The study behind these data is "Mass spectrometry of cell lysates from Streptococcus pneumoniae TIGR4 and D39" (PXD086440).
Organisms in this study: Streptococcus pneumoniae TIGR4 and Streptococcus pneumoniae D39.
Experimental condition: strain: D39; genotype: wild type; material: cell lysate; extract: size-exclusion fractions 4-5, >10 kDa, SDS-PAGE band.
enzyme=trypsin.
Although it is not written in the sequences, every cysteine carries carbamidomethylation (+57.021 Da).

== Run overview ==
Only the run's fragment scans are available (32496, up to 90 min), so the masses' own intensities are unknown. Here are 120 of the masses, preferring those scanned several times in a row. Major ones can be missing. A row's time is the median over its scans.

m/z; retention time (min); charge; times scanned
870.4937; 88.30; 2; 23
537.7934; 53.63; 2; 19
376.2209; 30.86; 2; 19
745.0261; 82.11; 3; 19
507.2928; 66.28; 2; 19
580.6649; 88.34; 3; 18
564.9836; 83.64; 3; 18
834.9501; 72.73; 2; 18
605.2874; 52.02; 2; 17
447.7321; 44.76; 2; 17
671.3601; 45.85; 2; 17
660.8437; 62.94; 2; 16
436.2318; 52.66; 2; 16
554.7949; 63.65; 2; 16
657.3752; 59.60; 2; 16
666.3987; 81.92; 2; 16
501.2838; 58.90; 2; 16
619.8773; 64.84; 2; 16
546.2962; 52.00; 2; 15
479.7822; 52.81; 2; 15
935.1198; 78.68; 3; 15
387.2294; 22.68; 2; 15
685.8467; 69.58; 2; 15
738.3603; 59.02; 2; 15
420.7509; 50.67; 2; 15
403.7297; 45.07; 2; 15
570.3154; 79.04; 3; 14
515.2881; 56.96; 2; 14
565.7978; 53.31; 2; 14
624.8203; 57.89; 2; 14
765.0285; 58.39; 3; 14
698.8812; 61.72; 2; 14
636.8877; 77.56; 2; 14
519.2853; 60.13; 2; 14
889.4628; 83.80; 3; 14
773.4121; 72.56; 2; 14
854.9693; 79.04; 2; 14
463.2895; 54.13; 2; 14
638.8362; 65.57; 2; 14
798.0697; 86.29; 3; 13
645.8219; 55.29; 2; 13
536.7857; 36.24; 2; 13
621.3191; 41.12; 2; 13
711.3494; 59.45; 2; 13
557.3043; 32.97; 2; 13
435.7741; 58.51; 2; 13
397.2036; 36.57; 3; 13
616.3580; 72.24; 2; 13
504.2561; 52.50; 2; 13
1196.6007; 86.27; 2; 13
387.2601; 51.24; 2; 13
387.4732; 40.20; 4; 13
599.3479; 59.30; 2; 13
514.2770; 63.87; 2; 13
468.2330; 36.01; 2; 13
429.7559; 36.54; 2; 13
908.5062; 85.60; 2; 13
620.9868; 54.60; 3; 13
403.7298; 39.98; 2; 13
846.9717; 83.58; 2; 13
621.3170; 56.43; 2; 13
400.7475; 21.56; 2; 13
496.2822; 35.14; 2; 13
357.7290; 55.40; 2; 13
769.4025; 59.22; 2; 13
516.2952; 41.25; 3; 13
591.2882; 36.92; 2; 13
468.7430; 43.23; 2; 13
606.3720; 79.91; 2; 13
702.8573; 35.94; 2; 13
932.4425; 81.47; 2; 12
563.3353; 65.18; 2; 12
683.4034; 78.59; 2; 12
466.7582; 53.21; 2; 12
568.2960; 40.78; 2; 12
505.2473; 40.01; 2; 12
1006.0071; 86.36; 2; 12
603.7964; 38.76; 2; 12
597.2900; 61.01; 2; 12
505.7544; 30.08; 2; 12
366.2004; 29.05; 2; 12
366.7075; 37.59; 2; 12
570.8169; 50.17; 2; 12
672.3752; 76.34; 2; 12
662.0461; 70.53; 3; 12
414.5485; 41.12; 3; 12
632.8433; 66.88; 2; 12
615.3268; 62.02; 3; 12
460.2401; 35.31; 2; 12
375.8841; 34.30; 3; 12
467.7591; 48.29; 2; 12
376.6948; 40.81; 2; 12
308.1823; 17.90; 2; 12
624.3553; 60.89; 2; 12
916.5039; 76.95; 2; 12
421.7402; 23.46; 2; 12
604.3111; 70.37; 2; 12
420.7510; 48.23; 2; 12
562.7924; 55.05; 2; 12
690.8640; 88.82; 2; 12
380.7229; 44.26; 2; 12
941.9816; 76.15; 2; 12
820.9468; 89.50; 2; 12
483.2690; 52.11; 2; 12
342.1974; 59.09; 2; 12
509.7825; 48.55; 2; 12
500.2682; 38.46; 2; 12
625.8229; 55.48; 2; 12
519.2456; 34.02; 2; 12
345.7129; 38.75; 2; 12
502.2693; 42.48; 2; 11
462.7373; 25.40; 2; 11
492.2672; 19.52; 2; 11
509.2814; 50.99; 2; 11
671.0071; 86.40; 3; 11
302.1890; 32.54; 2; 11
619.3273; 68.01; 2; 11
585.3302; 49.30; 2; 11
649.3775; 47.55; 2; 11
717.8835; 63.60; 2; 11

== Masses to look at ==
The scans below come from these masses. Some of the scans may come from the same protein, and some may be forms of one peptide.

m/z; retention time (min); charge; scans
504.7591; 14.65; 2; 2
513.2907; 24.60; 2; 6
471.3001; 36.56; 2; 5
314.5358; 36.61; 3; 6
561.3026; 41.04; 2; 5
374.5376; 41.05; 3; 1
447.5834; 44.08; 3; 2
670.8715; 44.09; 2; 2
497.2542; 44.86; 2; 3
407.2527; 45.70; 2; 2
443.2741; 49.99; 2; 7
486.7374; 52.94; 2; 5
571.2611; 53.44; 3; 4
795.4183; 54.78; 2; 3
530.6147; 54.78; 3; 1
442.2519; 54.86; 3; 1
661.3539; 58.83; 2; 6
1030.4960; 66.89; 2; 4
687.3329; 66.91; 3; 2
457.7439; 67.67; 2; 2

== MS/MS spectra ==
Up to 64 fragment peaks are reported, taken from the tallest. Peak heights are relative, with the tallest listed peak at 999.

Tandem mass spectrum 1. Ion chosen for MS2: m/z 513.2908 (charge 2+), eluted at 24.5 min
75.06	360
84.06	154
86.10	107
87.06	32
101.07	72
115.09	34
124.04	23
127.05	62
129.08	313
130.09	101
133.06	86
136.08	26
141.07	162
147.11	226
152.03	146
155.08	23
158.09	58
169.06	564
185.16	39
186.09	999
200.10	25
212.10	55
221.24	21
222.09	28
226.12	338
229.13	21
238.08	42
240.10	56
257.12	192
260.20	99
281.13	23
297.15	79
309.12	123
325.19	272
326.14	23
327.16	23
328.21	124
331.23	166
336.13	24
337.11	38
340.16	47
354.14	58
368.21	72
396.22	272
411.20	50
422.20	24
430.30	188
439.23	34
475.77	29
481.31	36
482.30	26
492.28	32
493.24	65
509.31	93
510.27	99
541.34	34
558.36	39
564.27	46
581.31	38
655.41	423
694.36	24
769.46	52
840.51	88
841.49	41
Shortlist:
1. GQANPQVALK - 99%
Explained peaks:
147.11: y1+
260.20: y2+
331.23: y3+
430.30: y4+
558.36: y5+
655.41: y6+
328.21: y6++
769.46: y7+
186.09: b2+
257.12: b3+
130.09: y1-NH3+
541.34: y5-NH3+
169.06: b2-NH3+
240.10: b3-NH3+
354.14: b4-NH3+
158.09: a2+
229.13: a3+
200.10: internal-QA
212.10: internal-NP
226.12: internal-PQ
325.19: internal-PQV
340.16: internal-NPQ
396.22: internal-PQVA
411.20: internal-QANP
439.23: internal-NPQV
86.10: imm L/I
87.06: imm N
101.07: imm Q

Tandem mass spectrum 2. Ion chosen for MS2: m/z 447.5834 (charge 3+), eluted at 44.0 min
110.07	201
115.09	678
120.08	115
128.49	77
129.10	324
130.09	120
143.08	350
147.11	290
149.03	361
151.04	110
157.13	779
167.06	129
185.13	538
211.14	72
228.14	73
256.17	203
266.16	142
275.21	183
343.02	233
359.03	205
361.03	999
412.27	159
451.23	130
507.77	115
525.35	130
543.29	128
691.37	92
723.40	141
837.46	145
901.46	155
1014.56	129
Shortlist:
1. AALALNM[+15.9949]DIHKK - 50%
2. AALALNM[+15.9949]DLHKK - 50%
Explained peaks, taking the likeliest candidate:
147.11: y1+
275.21: y2+
412.27: y3+
525.35: y4+
901.46: y7+
451.23: y7++
507.77: y8++
543.29: y9++
143.08: b2+
256.17: b3+
129.10: y1-H2O+
130.09: y1-NH3+
115.09: a2+
110.07: imm H

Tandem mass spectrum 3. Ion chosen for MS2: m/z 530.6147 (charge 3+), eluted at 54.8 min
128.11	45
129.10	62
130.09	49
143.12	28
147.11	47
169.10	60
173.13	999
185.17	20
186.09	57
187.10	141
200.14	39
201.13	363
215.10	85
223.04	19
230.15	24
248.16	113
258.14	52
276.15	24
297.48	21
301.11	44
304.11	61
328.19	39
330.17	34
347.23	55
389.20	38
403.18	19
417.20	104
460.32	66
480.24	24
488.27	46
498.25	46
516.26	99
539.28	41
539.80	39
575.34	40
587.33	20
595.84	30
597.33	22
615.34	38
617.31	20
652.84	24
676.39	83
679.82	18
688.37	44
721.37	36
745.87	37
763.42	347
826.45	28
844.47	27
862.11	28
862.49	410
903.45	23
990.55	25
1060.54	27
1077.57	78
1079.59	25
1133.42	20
Shortlist:
1. VDANISLRPYGQEK - 90%
Explained peaks:
147.11: y1+
276.15: y2+
990.55: y8+
1077.57: y9+
539.28: y9++
595.84: y10++
652.84: y11++
688.37: y12++
745.87: y13++
215.10: b2+
129.10: y1-H2O+
130.09: y1-NH3+
1060.54: y9-NH3+
587.33: y10-NH3++
258.14: a3+

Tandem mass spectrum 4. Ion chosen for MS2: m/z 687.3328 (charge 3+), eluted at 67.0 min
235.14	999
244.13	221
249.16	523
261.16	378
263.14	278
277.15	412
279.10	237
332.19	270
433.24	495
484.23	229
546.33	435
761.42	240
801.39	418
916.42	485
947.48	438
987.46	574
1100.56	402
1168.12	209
Shortlist:
1. YVSDLGLSDYDASQLTANK - 90%
Explained peaks:
261.16: y2+
332.19: y3+
433.24: y4+
546.33: y5+
761.42: y7+
947.48: y9+
263.14: b2+
244.13: y2-NH3+
235.14: a2+
279.10: internal-DY

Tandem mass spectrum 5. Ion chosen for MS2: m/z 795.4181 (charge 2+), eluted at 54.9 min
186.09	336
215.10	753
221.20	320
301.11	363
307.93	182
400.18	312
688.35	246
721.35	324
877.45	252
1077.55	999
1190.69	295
Shortlist:
1. VDANISLRPYGQEK - 90%
Explained peaks:
721.35: y6+
877.45: y7+
1077.55: y9+
215.10: b2+
400.18: b4+
186.09: internal-AN
301.11: internal-DAN

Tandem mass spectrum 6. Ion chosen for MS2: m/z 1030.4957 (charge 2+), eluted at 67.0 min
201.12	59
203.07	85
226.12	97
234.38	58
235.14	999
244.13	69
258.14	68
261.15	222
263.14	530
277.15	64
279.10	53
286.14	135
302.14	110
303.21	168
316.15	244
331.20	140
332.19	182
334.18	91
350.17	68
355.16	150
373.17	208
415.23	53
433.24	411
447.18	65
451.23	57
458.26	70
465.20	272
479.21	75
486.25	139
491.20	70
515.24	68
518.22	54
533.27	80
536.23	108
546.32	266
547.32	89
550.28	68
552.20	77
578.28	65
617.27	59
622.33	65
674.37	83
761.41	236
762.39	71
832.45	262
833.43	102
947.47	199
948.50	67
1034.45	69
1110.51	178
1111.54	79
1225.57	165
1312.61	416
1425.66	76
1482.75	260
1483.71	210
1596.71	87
The same neutral mass as scan 4, at another charge and at about the same time. The peaks in common include that scan's b2+, y2+, y3+, y4+, y5+, y7+ and y9+.
Shortlist:
1. YVSDLGLSDYDASQLTANK - 99%
Explained peaks:
261.15: y2+
332.19: y3+
433.24: y4+
546.32: y5+
674.37: y6+
761.41: y7+
832.45: y8+
947.47: y9+
1225.57: y11+
1312.61: y12+
263.14: b2+
350.17: b3+
465.20: b4+
578.28: b5+
244.13: y2-NH3+
415.23: y4-H2O+
447.18: b4-H2O+
235.14: a2+
550.28: a5+
201.12: internal-LS
203.07: internal-SD
258.14: internal-GLS
279.10: internal-DY
286.14: internal-DLG
302.14: internal-VSD
316.15: internal-SDL
373.17: internal-SDLG
479.21: internal-LSDY

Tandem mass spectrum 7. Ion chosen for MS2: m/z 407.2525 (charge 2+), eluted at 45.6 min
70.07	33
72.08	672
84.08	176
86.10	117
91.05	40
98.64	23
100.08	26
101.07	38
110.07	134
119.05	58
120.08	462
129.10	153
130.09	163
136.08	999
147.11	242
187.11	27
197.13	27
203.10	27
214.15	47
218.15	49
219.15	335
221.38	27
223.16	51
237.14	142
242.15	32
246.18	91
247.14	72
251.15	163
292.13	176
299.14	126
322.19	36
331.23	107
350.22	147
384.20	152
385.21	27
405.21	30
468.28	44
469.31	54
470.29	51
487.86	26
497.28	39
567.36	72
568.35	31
Shortlist:
1. VFVHLAK - 90%
Explained peaks:
147.11: y1+
218.15: y2+
331.23: y3+
567.36: y5+
247.14: b2+
129.10: y1-H2O+
130.09: y1-NH3+
219.15: a2+
237.14: internal-VH
251.15: internal-HL
350.22: internal-VHL
384.20: internal-FVH
72.08: imm V
84.08: imm K-NH3
86.10: imm L/I
110.07: imm H
120.08: imm F

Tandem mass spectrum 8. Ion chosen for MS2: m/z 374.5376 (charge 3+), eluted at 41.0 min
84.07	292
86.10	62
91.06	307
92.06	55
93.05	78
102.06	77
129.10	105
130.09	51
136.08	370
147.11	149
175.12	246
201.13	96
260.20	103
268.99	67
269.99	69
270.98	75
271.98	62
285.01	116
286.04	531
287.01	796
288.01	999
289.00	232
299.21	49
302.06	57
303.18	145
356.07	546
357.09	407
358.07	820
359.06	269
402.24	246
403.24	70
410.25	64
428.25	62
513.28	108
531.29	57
Shortlist:
1. KGLEYEVQR - 99%
Explained peaks:
175.12: y1+
303.18: y2+
402.24: y3+
531.29: y4+
299.21: b3+
428.25: b4+
513.28: y4-H2O+
410.25: b4-H2O+
86.10: imm L/I
102.06: imm E
136.08: imm Y

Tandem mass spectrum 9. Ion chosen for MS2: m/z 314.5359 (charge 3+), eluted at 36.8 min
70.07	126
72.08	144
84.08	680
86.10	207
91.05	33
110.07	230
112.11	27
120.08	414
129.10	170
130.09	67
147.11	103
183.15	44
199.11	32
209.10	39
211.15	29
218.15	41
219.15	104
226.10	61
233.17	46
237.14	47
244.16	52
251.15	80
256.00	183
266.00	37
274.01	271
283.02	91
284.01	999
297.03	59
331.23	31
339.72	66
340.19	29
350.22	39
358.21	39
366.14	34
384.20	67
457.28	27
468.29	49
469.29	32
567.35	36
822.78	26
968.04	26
Against scan 7, this peptide measures about 128.10 Da heavier. Recurring here: that scan's y1+, y2+, y3+ and y5+.
Shortlist:
1. KVFVHLAK - 99%
Explained peaks:
147.11: y1+
218.15: y2+
331.23: y3+
468.29: y4+
567.35: y5+
129.10: y1-H2O+
130.09: y1-NH3+
211.15: b2-NH3+
358.21: b3-NH3+
457.28: b4-NH3+
350.22: internal-VHL
384.20: internal-FVH
72.08: imm V
84.08: imm K-NH3
86.10: imm L/I
110.07: imm H
120.08: imm F

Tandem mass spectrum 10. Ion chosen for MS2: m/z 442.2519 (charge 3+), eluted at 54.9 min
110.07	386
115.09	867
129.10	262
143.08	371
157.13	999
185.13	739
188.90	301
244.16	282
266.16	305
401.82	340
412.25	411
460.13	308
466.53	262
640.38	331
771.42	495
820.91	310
Shortlist:
1. AALALNMDIHKK - 45%
2. AALALNMDLHKK - 45%
Explained peaks, taking the likeliest candidate:
640.38: y5+
771.42: y6+
143.08: b2+
129.10: y1-H2O+
115.09: a2+
412.25: internal-LALN
110.07: imm H

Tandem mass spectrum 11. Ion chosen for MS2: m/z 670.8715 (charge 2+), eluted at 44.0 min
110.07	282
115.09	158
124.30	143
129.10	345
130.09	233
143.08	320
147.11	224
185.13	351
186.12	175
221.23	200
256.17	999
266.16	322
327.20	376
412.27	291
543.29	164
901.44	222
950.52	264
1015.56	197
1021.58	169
Shortlist:
1. AALALNM[+15.9949]DIHKK - 50%
2. AALALNM[+15.9949]DLHKK - 50%
Explained peaks, taking the likeliest candidate:
147.11: y1+
412.27: y3+
901.44: y7+
543.29: y9++
143.08: b2+
256.17: b3+
327.20: b4+
129.10: y1-H2O+
130.09: y1-NH3+
1021.58: y9-CH4SO+
115.09: a2+
185.13: internal-AL
266.16: internal-HK
110.07: imm H

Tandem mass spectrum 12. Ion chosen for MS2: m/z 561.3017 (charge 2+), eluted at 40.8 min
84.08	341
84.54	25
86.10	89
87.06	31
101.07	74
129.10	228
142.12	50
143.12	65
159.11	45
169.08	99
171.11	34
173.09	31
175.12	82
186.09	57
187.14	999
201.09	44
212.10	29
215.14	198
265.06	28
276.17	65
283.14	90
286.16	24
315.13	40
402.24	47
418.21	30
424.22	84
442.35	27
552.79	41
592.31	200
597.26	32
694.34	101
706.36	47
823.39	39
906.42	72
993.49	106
Shortlist:
1. KGLEYEVQR - 90%
Explained peaks:
175.12: y1+
402.24: y3+
694.34: y5+
823.39: y6+
993.49: y8+
86.10: imm L/I
101.07: imm Q

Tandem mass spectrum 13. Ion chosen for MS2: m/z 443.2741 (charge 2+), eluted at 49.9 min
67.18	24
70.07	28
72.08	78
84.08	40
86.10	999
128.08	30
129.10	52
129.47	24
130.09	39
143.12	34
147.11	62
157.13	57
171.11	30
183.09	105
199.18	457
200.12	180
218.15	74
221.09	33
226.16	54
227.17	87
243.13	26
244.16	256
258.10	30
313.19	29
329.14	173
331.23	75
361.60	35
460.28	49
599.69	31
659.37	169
Shortlist:
1. LLAQELAK - 99%
Explained peaks:
147.11: y1+
218.15: y2+
331.23: y3+
460.28: y4+
659.37: y6+
227.17: b2+
129.10: y1-H2O+
130.09: y1-NH3+
199.18: a2+
243.13: internal-EL
313.19: internal-LAQ
329.14: internal-AQE
84.08: imm K-NH3
86.10: imm L/I

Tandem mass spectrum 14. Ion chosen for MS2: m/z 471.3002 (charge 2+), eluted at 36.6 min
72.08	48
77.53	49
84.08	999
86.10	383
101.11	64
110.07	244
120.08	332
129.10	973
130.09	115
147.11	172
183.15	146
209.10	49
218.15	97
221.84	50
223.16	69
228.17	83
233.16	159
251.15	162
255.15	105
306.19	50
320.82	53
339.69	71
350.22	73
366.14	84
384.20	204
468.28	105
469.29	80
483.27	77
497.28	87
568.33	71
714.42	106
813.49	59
Shortlist:
1. KVFVHLAK - 99%
Explained peaks:
147.11: y1+
218.15: y2+
714.42: y6+
813.49: y7+
228.17: b2+
306.19: b5++
129.10: y1-H2O+
130.09: y1-NH3+
101.11: a1+
350.22: internal-VHL
384.20: internal-FVH
72.08: imm V
84.08: imm K-NH3
86.10: imm L/I
110.07: imm H
120.08: imm F

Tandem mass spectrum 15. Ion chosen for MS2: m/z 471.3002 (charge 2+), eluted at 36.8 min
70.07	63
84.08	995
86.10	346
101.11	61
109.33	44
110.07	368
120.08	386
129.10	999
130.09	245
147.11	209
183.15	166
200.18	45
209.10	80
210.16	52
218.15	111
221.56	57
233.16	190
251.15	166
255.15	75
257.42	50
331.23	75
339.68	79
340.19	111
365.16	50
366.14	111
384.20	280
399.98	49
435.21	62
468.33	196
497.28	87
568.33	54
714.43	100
Same precursor as scan 14 and at about the same time. Recurring here: scan 14's y1+, y2+ and y6+.
Shortlist:
1. KVFVHLAK - 98%
Explained peaks:
147.11: y1+
218.15: y2+
331.23: y3+
714.43: y6+
129.10: y1-H2O+
210.16: b2-H2O+
101.11: a1+
200.18: a2+
384.20: internal-FVH
497.28: internal-FVHL
84.08: imm K-NH3
86.10: imm L/I
110.07: imm H
120.08: imm F

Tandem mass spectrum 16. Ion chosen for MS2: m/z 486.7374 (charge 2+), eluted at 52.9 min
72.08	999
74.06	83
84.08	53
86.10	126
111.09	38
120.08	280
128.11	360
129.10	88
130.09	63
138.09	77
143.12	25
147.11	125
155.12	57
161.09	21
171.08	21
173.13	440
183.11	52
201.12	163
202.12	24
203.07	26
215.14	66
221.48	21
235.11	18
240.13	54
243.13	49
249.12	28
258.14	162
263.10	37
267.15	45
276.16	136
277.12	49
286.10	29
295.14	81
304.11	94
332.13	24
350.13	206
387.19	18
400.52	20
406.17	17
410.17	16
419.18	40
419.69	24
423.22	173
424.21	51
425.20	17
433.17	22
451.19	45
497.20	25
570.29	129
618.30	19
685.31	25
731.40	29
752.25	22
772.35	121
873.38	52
Shortlist:
1. VTSDFFEK - 99%
Explained peaks:
147.11: y1+
276.16: y2+
423.22: y3+
570.29: y4+
685.31: y5+
772.35: y6+
873.38: y7+
201.12: b2+
129.10: y1-H2O+
130.09: y1-NH3+
258.14: y2-H2O+
183.11: b2-H2O+
173.13: a2+
203.07: internal-SD
235.11: internal-DF-CO
249.12: internal-FE-CO
263.10: internal-DF
267.15: internal-FF-CO
277.12: internal-FE
286.10: internal-TSD-H2O
295.14: internal-FF
304.11: internal-TSD
350.13: internal-SDF
410.17: internal-DFF
497.20: internal-SDFF
72.08: imm V
74.06: imm T
84.08: imm K-NH3
120.08: imm F

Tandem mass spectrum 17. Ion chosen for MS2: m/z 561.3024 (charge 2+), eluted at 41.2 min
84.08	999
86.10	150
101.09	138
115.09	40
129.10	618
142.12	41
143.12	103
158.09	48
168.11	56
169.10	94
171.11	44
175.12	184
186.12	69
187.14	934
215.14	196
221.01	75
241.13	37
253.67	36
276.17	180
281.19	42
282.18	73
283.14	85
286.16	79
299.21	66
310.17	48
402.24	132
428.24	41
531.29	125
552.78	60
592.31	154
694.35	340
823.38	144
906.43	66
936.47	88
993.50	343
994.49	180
Same neutral mass as scan 8, in a different charge state and at about the same time. Recurring here: scan 8's b3+, b4+, y1+, y3+ and y4+.
Shortlist:
1. KGLEYEVQR - 99%
Explained peaks:
175.12: y1+
402.24: y3+
531.29: y4+
694.35: y5+
936.47: y7+
993.50: y8+
186.12: b2+
299.21: b3+
428.24: b4+
158.09: y1-NH3+
286.16: y2-NH3+
168.11: b2-H2O+
169.10: b2-NH3+
281.19: b3-H2O+
282.18: b3-NH3+
552.78: p-NH3++
84.08: imm K-NH3
86.10: imm L/I

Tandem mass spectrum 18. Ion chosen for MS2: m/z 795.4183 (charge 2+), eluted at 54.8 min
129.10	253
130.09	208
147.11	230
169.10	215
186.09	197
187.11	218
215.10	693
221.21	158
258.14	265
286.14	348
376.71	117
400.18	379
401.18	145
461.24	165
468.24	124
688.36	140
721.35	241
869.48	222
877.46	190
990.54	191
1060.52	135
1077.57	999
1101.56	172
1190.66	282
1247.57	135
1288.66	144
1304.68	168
The same neutral mass as scan 3, in a different charge state and at about the same time. The peaks in common include that scan's b2+, y1+, y8+, y9+ and y12++.
Shortlist:
1. VDANISLRPYGQEK - 99%
Explained peaks:
147.11: y1+
461.24: y4+
721.35: y6+
877.46: y7+
990.54: y8+
1077.57: y9+
1190.66: y10+
1304.68: y11+
688.36: y12++
215.10: b2+
286.14: b3+
400.18: b4+
869.48: b8+
129.10: y1-H2O+
130.09: y1-NH3+
1060.52: y9-NH3+
187.11: a2+
258.14: a3+
186.09: internal-AN

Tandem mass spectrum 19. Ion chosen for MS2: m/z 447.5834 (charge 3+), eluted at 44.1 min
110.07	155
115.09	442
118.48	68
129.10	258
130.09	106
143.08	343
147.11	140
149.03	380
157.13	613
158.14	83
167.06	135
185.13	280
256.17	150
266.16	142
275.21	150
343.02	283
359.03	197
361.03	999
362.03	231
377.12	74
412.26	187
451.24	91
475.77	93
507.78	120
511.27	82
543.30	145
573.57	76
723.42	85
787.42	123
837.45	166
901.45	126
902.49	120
Shortlist:
1. AALALNM[+15.9949]DIHKK - 50%
2. AALALNM[+15.9949]DLHKK - 50%
Explained peaks, taking the likeliest candidate:
147.11: y1+
275.21: y2+
412.26: y3+
787.42: y6+
901.45: y7+
451.24: y7++
507.78: y8++
543.30: y9++
143.08: b2+
256.17: b3+
129.10: y1-H2O+
130.09: y1-NH3+
723.42: y6-CH4SO+
475.77: y8-CH4SO++
115.09: a2+
377.12: internal-NM[+15.9949]D
110.07: imm H

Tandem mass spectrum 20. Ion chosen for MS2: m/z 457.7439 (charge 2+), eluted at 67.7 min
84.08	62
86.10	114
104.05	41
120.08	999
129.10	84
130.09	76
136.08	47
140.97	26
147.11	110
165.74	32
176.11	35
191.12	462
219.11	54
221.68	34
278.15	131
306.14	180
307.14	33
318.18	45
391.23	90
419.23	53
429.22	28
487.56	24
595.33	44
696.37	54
Shortlist:
1. AFTGFLMK - 99%
Explained peaks:
147.11: y1+
278.15: y2+
391.23: y3+
595.33: y5+
696.37: y6+
219.11: b2+
129.10: y1-H2O+
130.09: y1-NH3+
191.12: a2+
306.14: internal-FTG
318.18: internal-GFL
419.23: internal-TGFL
84.08: imm K-NH3
86.10: imm L/I
104.05: imm M
120.08: imm F

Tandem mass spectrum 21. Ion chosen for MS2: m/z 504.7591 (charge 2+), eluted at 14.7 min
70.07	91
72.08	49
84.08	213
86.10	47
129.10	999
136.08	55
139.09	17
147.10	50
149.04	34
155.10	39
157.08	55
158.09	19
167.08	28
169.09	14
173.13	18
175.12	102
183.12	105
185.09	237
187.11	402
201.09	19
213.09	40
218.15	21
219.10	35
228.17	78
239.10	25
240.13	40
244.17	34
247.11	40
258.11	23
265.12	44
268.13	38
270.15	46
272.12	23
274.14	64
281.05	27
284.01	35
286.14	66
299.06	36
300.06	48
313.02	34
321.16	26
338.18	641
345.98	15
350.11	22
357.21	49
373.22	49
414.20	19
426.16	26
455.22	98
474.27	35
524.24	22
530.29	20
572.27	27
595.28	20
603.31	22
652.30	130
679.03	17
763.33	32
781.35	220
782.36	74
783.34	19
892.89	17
Shortlist:
1. VKEGAADYR - 99%
Explained peaks:
175.12: y1+
338.18: y2+
595.28: y5+
652.30: y6+
781.35: y7+
455.22: y8++
228.17: b2+
357.21: b3+
158.09: y1-NH3+
321.16: y2-NH3+
763.33: y7-H2O+
270.15: b6-NH3++
72.08: imm V
84.08: imm K-NH3
136.08: imm Y

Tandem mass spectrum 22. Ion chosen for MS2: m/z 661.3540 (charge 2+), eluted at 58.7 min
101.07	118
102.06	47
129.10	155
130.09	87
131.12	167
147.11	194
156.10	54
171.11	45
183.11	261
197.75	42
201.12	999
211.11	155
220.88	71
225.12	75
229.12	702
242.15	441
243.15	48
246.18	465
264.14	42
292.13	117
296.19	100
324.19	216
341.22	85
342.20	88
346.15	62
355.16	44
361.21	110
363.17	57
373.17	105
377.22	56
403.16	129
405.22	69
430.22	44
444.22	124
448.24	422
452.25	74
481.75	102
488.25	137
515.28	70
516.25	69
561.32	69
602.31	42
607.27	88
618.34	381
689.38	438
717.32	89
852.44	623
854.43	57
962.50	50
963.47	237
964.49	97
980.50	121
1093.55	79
Shortlist:
1. EVIQYAGISDVK - 99%
Explained peaks:
147.11: y1+
246.18: y2+
361.21: y3+
448.24: y4+
561.32: y5+
618.34: y6+
689.38: y7+
852.44: y8+
980.50: y9+
229.12: b2+
342.20: b3+
129.10: y1-H2O+
130.09: y1-NH3+
962.50: y9-H2O+
963.47: y9-NH3+
481.75: y9-H2O++
211.11: b2-H2O+
324.19: b3-H2O+
452.25: b4-H2O+
102.06: a1+
201.12: a2+
242.15: internal-IQ
292.13: internal-QY
373.17: internal-GISD
101.07: imm Q

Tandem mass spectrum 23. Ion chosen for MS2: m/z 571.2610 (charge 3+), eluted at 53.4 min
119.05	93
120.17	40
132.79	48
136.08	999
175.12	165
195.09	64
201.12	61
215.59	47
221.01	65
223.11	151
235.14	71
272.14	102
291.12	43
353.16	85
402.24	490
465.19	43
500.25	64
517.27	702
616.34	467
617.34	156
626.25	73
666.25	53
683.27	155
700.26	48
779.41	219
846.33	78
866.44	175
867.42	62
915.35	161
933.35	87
Shortlist:
1. NTHGTDGYSYVDLNR - 99%
Explained peaks:
175.12: y1+
402.24: y3+
517.27: y4+
616.34: y5+
779.41: y6+
866.44: y7+
353.16: b3+
626.25: b6+
683.27: b7+
846.33: b8+
272.14: y2-NH3+
500.25: y4-NH3+
666.25: b7-NH3+
915.35: b9-H2O+
195.09: internal-HG
465.19: internal-SYVD
136.08: imm Y

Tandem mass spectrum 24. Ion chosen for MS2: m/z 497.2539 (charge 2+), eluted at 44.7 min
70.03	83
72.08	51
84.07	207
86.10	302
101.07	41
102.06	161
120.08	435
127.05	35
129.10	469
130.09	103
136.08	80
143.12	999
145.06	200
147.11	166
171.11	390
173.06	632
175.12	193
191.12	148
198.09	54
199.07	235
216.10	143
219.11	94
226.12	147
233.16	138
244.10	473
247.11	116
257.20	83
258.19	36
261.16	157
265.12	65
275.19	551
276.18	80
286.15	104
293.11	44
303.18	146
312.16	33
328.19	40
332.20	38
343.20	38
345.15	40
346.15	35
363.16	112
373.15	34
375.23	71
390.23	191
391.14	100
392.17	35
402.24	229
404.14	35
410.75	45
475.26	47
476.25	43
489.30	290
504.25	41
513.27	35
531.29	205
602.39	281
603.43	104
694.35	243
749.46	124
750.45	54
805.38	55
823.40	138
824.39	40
Compared with scan 12, the neutral mass is about 128.10 Da lighter. The peaks in common include scan 12's y1+, y3+, y5+ and y6+.
Shortlist:
1. GLEYEVQR - 99%
Explained peaks:
175.12: y1+
303.18: y2+
402.24: y3+
531.29: y4+
694.35: y5+
823.40: y6+
171.11: b2+
286.15: y2-NH3+
513.27: y4-H2O+
805.38: y6-H2O+
143.12: a2+
72.08: imm V
86.10: imm L/I
101.07: imm Q
102.06: imm E
136.08: imm Y

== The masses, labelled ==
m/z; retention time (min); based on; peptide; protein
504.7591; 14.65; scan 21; VKEGAADYR; gatB
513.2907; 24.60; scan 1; GQANPQVALK; gatB
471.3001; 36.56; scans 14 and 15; KVFVHLAK; gatB
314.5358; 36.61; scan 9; KVFVHLAK; gatB
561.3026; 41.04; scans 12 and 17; KGLEYEVQR; gatB
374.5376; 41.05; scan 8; KGLEYEVQR; gatB
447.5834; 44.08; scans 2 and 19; AALALNM[+15.9949]DIHKK (I or L uncertain); gatB
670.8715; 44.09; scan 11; AALALNM[+15.9949]DIHKK (I or L uncertain); gatB
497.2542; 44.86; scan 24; GLEYEVQR; gatB
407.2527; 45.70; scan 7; VFVHLAK; gatB
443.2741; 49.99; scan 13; LLAQELAK; gatB
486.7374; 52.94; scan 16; VTSDFFEK; gatB
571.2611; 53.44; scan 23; NTHGTDGYSYVDLNR; gatB
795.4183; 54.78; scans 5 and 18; VDANISLRPYGQEK; gatB
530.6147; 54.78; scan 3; VDANISLRPYGQEK; gatB
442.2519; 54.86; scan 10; AALALNMDIHKK (I or L uncertain); gatB
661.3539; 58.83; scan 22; EVIQYAGISDVK; gatB
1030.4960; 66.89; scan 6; YVSDLGLSDYDASQLTANK; gatB
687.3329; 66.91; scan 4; YVSDLGLSDYDASQLTANK; gatB
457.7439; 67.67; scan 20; AFTGFLMK; gatB

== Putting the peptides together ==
- Scans 1, 2, 3, 4, 5, 6, 7, 8, 9, 10, 11, 12, 13, 14, 15, 16, 17, 18, 19, 20, 21, 22, 23 and 24: 14 peptides of Aspartyl/glutamyl-tRNA(Asn/Gln) amidotransferase subunit B (gatB, Q04M42). These scans cover residues 62-73, 131-145, 174-185, 193-206, 224-232, 262-270, 305-331, 390-397, 448-455 and 459-476 of its 480 residues.